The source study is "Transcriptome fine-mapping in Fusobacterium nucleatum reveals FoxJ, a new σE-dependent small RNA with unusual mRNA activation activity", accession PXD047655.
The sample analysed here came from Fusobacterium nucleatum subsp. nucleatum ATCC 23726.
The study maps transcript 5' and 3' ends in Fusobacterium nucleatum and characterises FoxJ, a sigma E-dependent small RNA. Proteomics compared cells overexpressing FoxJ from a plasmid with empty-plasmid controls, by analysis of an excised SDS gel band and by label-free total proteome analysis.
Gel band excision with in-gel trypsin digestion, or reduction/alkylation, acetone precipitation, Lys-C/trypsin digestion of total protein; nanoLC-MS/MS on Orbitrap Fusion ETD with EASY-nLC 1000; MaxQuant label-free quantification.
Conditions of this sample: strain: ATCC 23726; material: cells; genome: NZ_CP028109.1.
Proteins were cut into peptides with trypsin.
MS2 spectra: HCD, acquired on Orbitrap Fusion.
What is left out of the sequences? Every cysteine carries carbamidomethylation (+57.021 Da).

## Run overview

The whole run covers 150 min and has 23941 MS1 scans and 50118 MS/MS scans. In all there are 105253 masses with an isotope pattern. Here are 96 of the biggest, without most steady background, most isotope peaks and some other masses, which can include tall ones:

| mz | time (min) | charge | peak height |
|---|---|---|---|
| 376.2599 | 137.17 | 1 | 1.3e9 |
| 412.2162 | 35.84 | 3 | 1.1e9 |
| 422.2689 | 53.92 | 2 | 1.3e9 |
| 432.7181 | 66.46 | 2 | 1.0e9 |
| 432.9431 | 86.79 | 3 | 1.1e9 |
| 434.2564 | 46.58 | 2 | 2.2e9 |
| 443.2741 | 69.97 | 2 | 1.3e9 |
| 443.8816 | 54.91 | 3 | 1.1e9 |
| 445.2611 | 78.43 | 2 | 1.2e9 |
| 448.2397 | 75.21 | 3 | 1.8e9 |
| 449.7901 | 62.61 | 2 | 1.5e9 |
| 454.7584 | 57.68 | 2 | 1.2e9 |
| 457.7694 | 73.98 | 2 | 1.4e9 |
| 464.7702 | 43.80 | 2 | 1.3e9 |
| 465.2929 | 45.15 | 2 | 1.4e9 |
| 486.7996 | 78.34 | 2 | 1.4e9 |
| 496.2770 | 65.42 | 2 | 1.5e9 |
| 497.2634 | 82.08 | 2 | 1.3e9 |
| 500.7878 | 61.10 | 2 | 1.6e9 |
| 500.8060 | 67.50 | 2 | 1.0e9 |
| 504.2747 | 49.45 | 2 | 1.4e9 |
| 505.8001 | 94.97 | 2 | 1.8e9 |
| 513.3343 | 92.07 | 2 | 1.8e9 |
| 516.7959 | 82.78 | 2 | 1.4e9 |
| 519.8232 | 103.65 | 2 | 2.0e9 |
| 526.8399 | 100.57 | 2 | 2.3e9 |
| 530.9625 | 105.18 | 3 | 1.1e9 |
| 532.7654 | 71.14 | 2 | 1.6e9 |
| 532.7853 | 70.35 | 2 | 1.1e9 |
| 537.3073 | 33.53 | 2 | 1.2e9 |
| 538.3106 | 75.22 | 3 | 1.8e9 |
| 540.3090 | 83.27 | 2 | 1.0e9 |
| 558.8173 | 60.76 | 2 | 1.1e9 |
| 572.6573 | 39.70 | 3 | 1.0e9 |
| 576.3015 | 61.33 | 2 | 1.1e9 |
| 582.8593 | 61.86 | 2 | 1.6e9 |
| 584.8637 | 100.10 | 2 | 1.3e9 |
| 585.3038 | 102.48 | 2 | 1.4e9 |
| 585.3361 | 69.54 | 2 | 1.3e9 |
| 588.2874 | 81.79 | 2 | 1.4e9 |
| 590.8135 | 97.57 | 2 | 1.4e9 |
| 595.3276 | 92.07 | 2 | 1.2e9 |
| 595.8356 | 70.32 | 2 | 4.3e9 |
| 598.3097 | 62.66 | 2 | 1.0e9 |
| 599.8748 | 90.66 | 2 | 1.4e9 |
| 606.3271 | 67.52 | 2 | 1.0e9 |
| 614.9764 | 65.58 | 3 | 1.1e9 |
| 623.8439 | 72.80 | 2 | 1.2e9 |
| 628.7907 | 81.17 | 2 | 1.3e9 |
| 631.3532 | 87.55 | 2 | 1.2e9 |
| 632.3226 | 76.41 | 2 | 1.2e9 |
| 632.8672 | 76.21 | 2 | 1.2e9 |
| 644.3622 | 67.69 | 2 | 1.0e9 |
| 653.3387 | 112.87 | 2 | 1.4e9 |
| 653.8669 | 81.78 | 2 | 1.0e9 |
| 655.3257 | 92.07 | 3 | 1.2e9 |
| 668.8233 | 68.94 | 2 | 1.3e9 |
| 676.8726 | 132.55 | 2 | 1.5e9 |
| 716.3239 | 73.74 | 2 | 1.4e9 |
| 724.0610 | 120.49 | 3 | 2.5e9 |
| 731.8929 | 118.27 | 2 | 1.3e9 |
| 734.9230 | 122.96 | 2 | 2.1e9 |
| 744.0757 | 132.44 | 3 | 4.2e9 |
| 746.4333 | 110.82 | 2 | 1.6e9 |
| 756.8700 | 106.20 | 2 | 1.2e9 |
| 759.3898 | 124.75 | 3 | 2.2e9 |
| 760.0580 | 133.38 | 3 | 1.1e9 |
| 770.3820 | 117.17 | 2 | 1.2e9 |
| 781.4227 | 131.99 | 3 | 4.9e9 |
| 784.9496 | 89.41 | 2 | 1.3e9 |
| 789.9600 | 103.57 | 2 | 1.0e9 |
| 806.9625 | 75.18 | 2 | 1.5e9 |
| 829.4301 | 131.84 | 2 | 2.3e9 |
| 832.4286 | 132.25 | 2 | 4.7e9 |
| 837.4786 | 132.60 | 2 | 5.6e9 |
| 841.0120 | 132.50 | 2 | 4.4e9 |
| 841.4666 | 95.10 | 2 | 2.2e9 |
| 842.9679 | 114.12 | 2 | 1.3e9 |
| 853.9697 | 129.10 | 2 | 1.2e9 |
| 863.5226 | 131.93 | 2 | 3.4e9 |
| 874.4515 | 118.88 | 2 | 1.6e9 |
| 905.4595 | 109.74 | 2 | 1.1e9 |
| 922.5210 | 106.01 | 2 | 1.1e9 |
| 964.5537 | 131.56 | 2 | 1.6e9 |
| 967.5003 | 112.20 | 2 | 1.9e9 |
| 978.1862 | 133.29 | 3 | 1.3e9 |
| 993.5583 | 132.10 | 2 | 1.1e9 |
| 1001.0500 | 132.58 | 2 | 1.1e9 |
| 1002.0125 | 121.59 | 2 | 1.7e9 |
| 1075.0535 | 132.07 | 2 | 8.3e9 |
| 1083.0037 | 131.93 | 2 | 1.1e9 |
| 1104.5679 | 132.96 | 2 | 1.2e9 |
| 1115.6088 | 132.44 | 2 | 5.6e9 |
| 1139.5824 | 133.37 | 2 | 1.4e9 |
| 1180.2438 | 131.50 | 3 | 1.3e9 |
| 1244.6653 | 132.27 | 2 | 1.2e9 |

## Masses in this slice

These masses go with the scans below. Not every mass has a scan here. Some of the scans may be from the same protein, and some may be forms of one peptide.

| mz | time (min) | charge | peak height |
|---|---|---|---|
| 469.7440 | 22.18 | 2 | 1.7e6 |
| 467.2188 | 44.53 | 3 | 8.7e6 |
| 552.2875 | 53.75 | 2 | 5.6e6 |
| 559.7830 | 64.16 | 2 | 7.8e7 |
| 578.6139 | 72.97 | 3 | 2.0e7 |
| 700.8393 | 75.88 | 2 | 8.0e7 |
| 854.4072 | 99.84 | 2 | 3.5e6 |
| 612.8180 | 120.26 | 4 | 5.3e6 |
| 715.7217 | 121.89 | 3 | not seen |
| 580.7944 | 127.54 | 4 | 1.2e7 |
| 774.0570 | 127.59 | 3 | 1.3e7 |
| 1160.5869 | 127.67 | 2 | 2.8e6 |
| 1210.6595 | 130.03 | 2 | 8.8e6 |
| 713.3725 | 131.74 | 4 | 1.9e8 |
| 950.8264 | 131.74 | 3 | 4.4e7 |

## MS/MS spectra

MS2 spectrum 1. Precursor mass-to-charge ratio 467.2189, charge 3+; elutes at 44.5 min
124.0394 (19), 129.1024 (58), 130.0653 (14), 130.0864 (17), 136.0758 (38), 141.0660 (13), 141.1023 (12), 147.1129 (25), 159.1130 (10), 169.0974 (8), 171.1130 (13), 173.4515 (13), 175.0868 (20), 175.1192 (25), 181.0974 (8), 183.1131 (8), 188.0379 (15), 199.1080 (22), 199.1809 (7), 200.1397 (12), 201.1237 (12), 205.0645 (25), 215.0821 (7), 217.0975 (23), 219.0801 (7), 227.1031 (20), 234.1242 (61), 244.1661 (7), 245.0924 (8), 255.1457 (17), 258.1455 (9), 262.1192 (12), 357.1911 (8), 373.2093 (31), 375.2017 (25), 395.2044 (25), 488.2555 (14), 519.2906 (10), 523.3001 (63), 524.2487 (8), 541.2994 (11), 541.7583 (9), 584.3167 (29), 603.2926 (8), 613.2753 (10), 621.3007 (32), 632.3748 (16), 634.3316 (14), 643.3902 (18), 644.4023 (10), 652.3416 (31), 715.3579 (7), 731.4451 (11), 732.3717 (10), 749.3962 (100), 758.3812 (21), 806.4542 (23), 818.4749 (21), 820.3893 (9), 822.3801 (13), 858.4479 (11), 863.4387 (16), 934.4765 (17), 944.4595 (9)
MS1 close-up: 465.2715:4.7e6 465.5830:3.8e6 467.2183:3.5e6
Best hit: NFGM[+15.9949]ANPEGYRK
Probability correct: 99%
Fragment matches: y1-18 (129.1024), y1-17 (130.0864), immonium Y (136.0758), y1 (147.1129), a2 (234.1242), b2-17 (245.0924), b2 (262.1192), y6(2+) (375.2017), y4 (523.3001), internal PEGYR (603.2926), y5-18 (634.3316), y5 (652.3416), y6-17 (732.3717), y6 (749.3962), y7 (863.4387), y8 (934.4765)

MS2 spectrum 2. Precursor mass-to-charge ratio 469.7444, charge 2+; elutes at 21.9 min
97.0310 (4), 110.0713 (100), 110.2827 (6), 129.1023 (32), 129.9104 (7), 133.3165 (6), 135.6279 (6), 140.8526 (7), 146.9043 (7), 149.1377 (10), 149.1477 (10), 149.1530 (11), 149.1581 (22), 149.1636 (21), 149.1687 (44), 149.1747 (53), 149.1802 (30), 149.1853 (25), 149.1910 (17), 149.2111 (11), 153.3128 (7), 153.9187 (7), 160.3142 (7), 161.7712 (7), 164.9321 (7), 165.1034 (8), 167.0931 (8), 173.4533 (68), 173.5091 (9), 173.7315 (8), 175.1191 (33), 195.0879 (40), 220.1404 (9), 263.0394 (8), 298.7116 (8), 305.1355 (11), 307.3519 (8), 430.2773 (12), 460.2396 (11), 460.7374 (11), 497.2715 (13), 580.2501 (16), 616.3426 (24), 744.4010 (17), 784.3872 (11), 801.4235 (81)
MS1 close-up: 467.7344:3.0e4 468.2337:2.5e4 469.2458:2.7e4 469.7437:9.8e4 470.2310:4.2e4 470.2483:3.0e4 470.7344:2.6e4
Best hit: HGQGEAIAR
Probability correct: 99%
Fragment matches: immonium H (110.0713), a2 (167.0931), y1 (175.1191), b2 (195.0879), b3-18 (305.1355), y4 (430.2773), prec-18(2+) (460.7374), b6 (580.2501), y6 (616.3426), y7 (744.4010), y8 (801.4235)

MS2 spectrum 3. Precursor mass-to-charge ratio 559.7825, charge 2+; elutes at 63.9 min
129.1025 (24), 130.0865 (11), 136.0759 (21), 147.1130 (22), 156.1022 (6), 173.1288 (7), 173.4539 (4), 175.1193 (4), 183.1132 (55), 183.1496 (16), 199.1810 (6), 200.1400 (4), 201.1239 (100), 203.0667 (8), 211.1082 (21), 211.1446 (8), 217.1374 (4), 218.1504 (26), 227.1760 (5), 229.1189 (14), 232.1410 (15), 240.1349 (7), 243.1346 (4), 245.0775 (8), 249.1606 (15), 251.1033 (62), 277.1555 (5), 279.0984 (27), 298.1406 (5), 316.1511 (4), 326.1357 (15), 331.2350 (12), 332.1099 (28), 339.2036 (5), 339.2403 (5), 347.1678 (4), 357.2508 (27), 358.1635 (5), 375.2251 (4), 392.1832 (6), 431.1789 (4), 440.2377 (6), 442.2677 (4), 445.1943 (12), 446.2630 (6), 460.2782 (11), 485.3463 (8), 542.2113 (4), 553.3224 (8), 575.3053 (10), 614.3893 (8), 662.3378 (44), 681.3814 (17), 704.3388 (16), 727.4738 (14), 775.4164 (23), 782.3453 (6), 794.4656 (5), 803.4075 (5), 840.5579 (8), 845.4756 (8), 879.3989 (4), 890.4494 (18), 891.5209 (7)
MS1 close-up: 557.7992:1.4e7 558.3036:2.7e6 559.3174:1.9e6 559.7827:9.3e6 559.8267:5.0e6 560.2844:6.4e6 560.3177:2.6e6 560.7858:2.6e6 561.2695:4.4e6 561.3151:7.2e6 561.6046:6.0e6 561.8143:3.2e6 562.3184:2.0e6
Best hit: EVDLSDEIAK
Probability correct: 99%
Fragment matches: y1-18 (129.1025), y1-17 (130.0865), y1 (147.1130), y2-18 (200.1400), a2 (201.1239), b2-18 (211.1082), y2 (218.1504), b2 (229.1189), a3 (316.1511), b3-18 (326.1357), y3 (331.2350), internal SDE (332.1099), internal DEI (358.1635), internal DLSD (431.1789), y4-18 (442.2677), internal LSDE (445.1943), y4 (460.2782), y5 (575.3053), y6 (662.3378), y7 (775.4164), y8 (890.4494)
Another precursor seems to contribute: DYLLEKPIK (2+, m/z 559.83): b2 (279.0984), y3 (357.2508), b3 (392.1832), y4 (485.3463), y5 (614.3893), y6 (727.4738), y7 (840.5579)

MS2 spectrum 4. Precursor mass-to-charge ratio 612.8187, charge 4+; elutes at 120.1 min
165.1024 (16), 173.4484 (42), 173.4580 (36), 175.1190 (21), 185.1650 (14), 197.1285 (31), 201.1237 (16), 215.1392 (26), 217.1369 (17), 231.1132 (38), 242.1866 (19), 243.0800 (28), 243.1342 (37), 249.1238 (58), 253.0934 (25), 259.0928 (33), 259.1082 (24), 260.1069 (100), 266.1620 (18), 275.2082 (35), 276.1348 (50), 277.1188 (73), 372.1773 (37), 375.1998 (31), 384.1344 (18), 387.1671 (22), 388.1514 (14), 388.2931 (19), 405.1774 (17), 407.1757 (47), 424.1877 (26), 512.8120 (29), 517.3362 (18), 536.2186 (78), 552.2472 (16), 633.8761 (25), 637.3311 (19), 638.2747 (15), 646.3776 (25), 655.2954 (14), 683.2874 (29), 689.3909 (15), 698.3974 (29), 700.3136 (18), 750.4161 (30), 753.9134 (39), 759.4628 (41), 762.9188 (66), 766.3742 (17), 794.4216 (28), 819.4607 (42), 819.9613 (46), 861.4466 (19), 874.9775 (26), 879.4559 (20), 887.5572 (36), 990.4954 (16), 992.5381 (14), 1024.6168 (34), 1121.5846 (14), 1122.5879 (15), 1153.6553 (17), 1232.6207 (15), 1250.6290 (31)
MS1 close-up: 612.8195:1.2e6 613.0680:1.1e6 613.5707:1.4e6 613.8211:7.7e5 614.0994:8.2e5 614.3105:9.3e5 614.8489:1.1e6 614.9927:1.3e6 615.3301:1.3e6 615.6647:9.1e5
Best hit: MQFEFQIEELEHKIEELKK
Probability correct: 99%
Fragment matches: internal IE-28 (215.1392), internal KI (242.1866), b2-17 (243.0800), internal IE (243.1342), internal FE-28 (249.1238), internal EE (259.0928), internal FE-18 (259.1082), b2 (260.1069), internal HK (266.1620), y2 (275.2082), internal QF (276.1348), internal FE (277.1188), internal IEE (372.1773), internal QFE-18 (387.1671), y3 (388.2931), internal QFE (405.1774), b3 (407.1757), internal FEF (424.1877), y8(2+) (512.8120), y4 (517.3362), b4 (536.2186), internal QFEF (552.2472), y10(2+) (633.8761), y5 (646.3776), a5 (655.2954), b5 (683.2874), y11-18(2+) (689.3909), y11(2+) (698.3974), y12-18(2+) (753.9134), y6 (759.4628), y12(2+) (762.9188), y13(2+) (819.4607), y13(2+)+i (819.9613), y14-17(2+) (874.9775), y7 (887.5572), y8 (1024.6168), y9 (1153.6553)

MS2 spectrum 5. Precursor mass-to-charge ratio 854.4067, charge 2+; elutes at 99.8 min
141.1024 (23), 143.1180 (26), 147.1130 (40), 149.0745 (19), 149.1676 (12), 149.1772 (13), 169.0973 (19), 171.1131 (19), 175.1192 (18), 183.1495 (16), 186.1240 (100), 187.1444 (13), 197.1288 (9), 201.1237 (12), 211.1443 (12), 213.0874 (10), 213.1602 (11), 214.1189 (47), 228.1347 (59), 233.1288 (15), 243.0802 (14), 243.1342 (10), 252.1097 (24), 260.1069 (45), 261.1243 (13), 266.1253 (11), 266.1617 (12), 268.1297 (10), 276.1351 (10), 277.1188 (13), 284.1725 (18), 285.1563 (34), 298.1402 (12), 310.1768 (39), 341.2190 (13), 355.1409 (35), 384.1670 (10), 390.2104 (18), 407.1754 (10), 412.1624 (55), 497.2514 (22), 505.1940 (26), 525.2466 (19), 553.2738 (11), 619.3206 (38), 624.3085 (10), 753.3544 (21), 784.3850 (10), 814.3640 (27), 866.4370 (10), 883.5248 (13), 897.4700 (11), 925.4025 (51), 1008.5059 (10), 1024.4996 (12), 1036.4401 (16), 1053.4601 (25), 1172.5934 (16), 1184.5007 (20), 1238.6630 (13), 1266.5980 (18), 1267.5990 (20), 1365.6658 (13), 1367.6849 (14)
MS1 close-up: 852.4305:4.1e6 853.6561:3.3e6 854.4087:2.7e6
Compared with scan 4, the neutral mass is about 740.45 Da lighter. Shared peaks include that scan's b2 and b3. Moved by the same mass: scan 4's y7 to 147.1130 (y1 here), y8 to 284.1725 (y2 here).
Best hit: MQFEFQIEELEHK
Probability correct: 99%
Fragment matches: y1 (147.1130), b2-17 (243.0802), b2 (260.1069), y2-18 (266.1617), y2 (284.1725), b3 (407.1754), y6 (784.3850), y7 (897.4700), y8-17 (1008.5059), b8-17 (1036.4401), y9 (1172.5934)

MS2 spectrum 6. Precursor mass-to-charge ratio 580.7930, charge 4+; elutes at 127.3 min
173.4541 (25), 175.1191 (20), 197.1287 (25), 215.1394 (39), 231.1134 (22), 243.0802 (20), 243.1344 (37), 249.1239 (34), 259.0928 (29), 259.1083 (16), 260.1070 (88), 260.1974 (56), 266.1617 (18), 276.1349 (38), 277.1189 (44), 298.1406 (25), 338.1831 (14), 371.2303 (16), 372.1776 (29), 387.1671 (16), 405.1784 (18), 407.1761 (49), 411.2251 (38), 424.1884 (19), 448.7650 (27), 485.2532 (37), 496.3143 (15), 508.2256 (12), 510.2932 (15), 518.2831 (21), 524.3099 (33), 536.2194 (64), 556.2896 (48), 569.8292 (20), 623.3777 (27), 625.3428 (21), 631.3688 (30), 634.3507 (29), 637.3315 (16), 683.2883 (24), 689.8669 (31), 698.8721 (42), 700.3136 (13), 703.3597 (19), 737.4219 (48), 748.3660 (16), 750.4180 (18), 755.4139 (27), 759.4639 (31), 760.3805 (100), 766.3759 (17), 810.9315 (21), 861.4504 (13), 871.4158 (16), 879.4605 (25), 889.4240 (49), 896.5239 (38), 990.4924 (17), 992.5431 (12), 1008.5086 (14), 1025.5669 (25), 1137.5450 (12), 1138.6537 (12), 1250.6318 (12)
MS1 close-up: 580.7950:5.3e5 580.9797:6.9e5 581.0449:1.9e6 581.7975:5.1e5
Relative to scan 4, this peptide measures about 128.10 Da lighter. Shared peaks include scan 4's b2, b3, b4 and b5. Moved by the same mass: scan 4's y3 to 260.1974 (y2 here), y5 to 518.2831 (y4 here), y6 to 631.3688 (y5 here), y7 to 759.4639 (y6 here), y8 to 896.5239 (y7 here).
Best hit: MQFEFQIEELEHKIEELK
Probability correct: 99%
Fragment matches: b2-17 (243.0802), b2 (260.1070), y2 (260.1974), y3-18 (371.2303), internal IEE (372.1776), internal QFE-18 (387.1671), internal QFE (405.1784), b3 (407.1761), internal FEF (424.1884), y7(2+) (448.7650), a4 (508.2256), y4 (518.2831), b4 (536.2194), y9(2+) (569.8292), y10-18(2+) (625.3428), y5 (631.3688), y10(2+) (634.3507), b5 (683.2883), y11-18(2+) (689.8669), y11(2+) (698.8721), y12(2+) (755.4139), y6 (759.4639), y13-17(2+) (810.9315), y7 (896.5239), y8 (1025.5669), y9 (1138.6537)
Another precursor seems to contribute: LPEALVNIEGFAFYR (3+, m/z 580.31): y1 (175.1191), y2 (338.1831), b4 (411.2251), y3 (485.2532), b5 (524.3099), y4 (556.2896), b6 (623.3777), y5 (703.3597), b7 (737.4219), y6 (760.3805), y7 (889.4240)

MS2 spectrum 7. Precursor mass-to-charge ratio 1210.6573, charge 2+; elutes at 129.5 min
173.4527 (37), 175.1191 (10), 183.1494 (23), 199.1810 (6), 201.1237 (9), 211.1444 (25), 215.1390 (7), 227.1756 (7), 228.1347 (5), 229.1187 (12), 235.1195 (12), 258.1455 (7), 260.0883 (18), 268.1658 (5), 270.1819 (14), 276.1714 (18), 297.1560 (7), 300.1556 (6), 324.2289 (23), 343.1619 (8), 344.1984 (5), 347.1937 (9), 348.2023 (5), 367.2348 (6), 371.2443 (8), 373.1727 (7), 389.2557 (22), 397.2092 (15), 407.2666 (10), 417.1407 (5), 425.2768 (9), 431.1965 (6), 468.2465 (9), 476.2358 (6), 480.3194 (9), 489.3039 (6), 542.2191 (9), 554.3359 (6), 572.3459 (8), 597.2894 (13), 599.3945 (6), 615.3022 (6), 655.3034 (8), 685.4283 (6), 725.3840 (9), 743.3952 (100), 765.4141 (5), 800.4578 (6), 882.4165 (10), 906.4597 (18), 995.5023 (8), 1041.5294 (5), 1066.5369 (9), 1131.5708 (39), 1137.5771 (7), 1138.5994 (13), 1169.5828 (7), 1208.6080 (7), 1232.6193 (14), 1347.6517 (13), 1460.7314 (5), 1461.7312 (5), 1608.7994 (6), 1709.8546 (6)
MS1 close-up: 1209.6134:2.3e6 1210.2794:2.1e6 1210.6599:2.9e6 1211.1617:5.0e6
Best hit: FKLPILTFIDTPGAYPGLEAEK
Probability correct: 99%
Fragment matches: y2-18 (258.1455), internal PGL (268.1658), b2 (276.1714), internal GLE (300.1556), internal LPI (324.2289), y3 (347.1937), b3-18 (371.2443), b3 (389.2557), internal PGLE (397.2092), internal PILT (425.2768), internal PGLEA (468.2465), y4 (476.2358), internal PILTF (572.3459), internal PGLEAE (597.2894), b5 (599.3945), internal PILTFI (685.4283), y7-18 (725.3840), y7 (743.3952), y8 (906.4597), y11 (1131.5708), y12 (1232.6193), y13 (1347.6517), y14 (1460.7314), y14+i (1461.7312)

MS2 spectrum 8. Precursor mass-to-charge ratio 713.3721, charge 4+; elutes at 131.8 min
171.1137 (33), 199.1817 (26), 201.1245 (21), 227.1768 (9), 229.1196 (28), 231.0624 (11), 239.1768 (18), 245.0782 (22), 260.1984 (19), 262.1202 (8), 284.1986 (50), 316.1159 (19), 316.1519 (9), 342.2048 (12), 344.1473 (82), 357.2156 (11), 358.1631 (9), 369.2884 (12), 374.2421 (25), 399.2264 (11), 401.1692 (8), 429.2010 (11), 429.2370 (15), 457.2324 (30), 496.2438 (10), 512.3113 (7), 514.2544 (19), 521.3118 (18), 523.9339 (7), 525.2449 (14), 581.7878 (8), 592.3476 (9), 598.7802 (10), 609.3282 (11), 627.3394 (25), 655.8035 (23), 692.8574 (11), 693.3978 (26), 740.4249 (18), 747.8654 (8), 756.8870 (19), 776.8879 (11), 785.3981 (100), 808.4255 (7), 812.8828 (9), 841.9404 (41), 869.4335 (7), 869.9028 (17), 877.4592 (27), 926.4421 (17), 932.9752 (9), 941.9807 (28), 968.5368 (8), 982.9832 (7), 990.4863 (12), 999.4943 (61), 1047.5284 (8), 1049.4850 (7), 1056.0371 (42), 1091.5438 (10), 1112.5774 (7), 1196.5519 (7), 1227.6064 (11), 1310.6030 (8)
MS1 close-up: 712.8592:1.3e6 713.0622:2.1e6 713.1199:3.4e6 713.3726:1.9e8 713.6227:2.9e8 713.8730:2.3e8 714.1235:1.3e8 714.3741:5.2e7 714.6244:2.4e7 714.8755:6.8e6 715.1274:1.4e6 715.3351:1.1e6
Best hit: IGLIDDIIDEALGGAHRGPEDTAFNLK
Probability correct: 99%
Fragment matches: b2 (171.1137), internal LI-28 (199.1817), internal ID-28 (201.1245), internal LI (227.1768), internal ID (229.1196), internal DD (231.0624), internal DE (245.0782), y2 (260.1984), internal FN (262.1202), b3 (284.1986), internal DEA (316.1159), internal LID (342.2048), internal IDD (344.1473), y3-17 (357.2156), internal IDE (358.1631), y3 (374.2421), internal GLID (399.2264), internal IDEA (429.2010), internal LIDD (457.2324), b5 (512.3113), y4 (521.3118), y15(3+) (523.9339), y5 (592.3476), b6-18 (609.3282), b6 (627.3394), y12(2+) (692.8574), y6 (693.3978), b7 (740.4249), y14(2+) (756.8870), y15-17(2+) (776.8879), y15(2+) (785.3981), y7 (808.4255), y16(2+) (841.9404), y17(2+) (877.4592), y18-18(2+) (932.9752), y18(2+) (941.9807), b9 (968.5368), y19-18(2+) (990.4863), y19(2+) (999.4943), y20-17(2+) (1047.5284), y20(2+) (1056.0371), y10 (1091.5438), y21(2+) (1112.5774), y23(2+) (1227.6064)

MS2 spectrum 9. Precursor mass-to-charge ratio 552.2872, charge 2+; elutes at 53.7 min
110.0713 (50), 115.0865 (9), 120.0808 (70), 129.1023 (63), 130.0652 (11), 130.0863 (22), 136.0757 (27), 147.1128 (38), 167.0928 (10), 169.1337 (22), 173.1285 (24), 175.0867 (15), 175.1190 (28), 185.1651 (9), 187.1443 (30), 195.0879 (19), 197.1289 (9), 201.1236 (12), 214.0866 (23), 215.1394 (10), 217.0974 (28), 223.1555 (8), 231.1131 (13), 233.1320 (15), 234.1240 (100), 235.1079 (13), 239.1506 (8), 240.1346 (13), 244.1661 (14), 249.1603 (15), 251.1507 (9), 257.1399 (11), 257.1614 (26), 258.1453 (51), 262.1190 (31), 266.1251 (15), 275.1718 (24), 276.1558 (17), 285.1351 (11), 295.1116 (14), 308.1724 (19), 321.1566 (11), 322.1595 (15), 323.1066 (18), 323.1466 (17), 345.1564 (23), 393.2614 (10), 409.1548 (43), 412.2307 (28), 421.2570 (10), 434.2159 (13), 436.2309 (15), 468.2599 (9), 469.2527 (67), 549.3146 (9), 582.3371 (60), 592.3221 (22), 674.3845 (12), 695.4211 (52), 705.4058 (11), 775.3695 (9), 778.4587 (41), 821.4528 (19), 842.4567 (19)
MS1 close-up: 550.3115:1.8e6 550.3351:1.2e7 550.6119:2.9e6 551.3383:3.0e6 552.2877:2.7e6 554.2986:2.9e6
Best hit: NFM[+15.9949]IIGHQK
Probability correct: 99%
Fragment matches: immonium H (110.0713), immonium F (120.0808), y1-18 (129.1023), y1-17 (130.0863), y1 (147.1128), internal GH-28 (167.0928), internal GH (195.0879), a2 (234.1240), y2-18 (257.1614), y2-17 (258.1453), b2 (262.1190), internal HQ (266.1251), y2 (275.1718), internal FM[+15.9949] (295.1116), internal IGH (308.1724), internal GHQ (323.1466), b3-64 (345.1564), b3 (409.1548), y3 (412.2307), internal IIGH (421.2570), internal IGHQ (436.2309), y4 (469.2527), y5 (582.3371), y6 (695.4211), y7-64 (778.4587), y7 (842.4567)

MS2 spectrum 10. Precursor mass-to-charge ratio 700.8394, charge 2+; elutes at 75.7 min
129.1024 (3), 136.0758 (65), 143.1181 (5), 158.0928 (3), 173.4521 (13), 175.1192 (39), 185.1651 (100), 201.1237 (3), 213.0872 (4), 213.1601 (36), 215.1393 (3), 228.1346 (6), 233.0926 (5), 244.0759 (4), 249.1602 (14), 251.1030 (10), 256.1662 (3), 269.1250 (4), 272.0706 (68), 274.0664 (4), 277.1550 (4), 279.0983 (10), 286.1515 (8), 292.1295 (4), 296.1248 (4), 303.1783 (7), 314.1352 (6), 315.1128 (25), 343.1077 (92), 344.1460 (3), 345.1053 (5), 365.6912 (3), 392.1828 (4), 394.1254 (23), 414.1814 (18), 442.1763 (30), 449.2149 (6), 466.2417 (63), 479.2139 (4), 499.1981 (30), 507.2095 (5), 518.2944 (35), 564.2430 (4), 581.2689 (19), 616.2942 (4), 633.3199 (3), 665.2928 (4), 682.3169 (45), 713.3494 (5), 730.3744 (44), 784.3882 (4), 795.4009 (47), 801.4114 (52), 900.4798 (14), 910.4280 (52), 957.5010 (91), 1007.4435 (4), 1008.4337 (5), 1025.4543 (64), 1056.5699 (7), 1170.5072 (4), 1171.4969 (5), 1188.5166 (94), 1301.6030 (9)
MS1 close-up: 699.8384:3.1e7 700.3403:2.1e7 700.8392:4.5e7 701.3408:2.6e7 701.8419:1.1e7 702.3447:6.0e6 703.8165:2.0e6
Best hit: VLYDDLTDYQR
Probability correct: 99%
Fragment matches: immonium Y (136.0758), y1-17 (158.0928), y1 (175.1192), a2 (185.1651), b2 (213.1601), internal LT (215.1393), internal LY-28 (249.1602), internal YD-28 (251.1030), internal LY (277.1550), internal YD (279.0983), y2-17 (286.1515), internal YQ (292.1295), y2 (303.1783), internal DDL (344.1460), internal LYD (392.1828), internal YDD (394.1254), y3-17 (449.2149), y3 (466.2417), internal LYDD (507.2095), y4-17 (564.2430), y4 (581.2689), y5-17 (665.2928), y5 (682.3169), y6 (795.4009), y7 (910.4280), y8-18 (1007.4435), y8-17 (1008.4337), y8 (1025.4543), y9-18 (1170.5072), y9-17 (1171.4969), y9 (1188.5166), y10 (1301.6030)

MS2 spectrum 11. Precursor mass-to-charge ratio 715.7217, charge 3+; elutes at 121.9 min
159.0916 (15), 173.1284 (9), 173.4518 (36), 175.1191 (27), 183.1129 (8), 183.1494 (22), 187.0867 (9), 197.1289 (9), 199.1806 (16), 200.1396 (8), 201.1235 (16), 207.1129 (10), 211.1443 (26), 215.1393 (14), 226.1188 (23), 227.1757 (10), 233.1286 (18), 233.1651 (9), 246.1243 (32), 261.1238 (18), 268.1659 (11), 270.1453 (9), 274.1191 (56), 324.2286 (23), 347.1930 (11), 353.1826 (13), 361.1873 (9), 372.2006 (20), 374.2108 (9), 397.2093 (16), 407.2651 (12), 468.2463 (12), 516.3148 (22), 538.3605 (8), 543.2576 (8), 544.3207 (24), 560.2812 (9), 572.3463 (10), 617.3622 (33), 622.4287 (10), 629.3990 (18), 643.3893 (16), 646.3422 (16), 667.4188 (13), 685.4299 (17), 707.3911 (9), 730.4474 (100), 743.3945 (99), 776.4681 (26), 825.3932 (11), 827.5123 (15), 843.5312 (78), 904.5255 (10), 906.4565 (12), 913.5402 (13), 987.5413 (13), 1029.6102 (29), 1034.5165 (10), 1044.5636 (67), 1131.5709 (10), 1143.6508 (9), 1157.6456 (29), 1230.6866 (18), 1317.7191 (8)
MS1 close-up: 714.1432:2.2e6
Against scan 7, the neutral mass is about 275.16 Da lighter. The peaks in common include scan 7's y3, y7, y8 and y11. Moved by the same mass: scan 7's b5 to 324.2286 (b3 here).
Best hit: LPILTFIDTPGAYPGLEAEK
Probability correct: 99%
Fragment matches: a2 (183.1494), b2 (211.1443), internal PGA (226.1188), internal PGL (268.1659), b3 (324.2286), y3 (347.1930), y7(2+) (372.2006), internal PGLE (397.2093), internal PGLEA (468.2463), b5 (538.3605), internal PGAYPG (543.2576), internal PILTF (572.3463), y6 (646.3422), b6-18 (667.4188), b6 (685.4299), y7 (743.3945), y8 (906.4565), b8 (913.5402), y10 (1034.5165), y11 (1131.5709)
Another precursor seems to contribute: LSSNWILTEVLR (2+, m/z 715.90): y1 (175.1191), b2 (201.1235), y4 (516.3148), y5 (617.3622), y6 (730.4474), y7 (843.5312), y8 (1029.6102), y9 (1143.6508), y10 (1230.6866), y11 (1317.7191)

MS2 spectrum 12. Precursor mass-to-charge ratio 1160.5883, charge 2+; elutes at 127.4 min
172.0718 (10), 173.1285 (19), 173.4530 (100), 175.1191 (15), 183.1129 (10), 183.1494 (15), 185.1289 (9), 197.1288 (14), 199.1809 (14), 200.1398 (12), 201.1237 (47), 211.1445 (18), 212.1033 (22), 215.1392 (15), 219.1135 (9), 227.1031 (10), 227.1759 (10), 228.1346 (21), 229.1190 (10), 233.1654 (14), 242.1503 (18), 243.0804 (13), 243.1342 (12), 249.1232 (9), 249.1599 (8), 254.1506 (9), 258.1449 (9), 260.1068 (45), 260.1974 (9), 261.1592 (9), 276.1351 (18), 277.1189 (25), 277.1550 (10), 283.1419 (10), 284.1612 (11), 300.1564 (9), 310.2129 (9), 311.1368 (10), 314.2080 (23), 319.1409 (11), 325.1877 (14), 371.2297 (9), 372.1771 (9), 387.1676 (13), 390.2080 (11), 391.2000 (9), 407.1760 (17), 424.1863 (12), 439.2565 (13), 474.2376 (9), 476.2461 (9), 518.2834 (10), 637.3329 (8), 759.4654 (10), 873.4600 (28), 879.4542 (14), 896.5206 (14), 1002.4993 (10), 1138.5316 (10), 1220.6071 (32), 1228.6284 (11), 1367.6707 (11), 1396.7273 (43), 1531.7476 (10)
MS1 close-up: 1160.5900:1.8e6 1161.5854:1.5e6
The same neutral mass as scan 6, in a different charge state and at about the same time. Recurring here: that scan's b2, b3, y2, y4, y6 and y7.
Best hit: MQFEFQIEELEHKIEELK
Probability correct: 90%
Fragment matches: b2-17 (243.0804), b2 (260.1068), y2 (260.1974), y3-18 (371.2297), b3 (407.1760), y4 (518.2834), y6 (759.4654), y7 (896.5206), y11 (1396.7273)

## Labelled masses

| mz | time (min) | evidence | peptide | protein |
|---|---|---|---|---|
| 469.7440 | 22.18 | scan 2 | HGQGEAIAR | accA |
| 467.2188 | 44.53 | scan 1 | NFGM[+15.9949]ANPEGYRK | accA |
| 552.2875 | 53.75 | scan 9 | NFM[+15.9949]IIGHQK | accA |
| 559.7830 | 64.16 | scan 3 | EVDLSDEIAK | accA |
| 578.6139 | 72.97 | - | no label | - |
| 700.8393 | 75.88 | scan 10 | VLYDDLTDYQR | accA |
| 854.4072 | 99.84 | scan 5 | MQFEFQIEELEHK | accA |
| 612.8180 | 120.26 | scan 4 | MQFEFQIEELEHKIEELKK | accA |
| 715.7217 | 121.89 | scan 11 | LPILTFIDTPGAYPGLEAEK | accA |
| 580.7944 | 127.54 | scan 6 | MQFEFQIEELEHKIEELK | accA |
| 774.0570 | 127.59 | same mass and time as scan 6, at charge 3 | MQFEFQIEELEHKIEELK | accA |
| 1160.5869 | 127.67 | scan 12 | MQFEFQIEELEHKIEELK | accA |
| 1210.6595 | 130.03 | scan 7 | FKLPILTFIDTPGAYPGLEAEK | accA |
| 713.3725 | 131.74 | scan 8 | IGLIDDIIDEALGGAHRGPEDTAFNLK | a variant or close relative of accA |
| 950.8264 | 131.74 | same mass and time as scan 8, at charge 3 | IGLIDDIIDEALGGAHRGPEDTAFNLK | a variant or close relative of accA |

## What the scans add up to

- Scans 1, 2, 3, 4, 5, 6, 7, 8, 9, 10, 11 and 12: 11 peptides of Acetyl-coenzyme A carboxylase carboxyl transferase subunit alpha (accA, Q8RG99) or of its close relatives.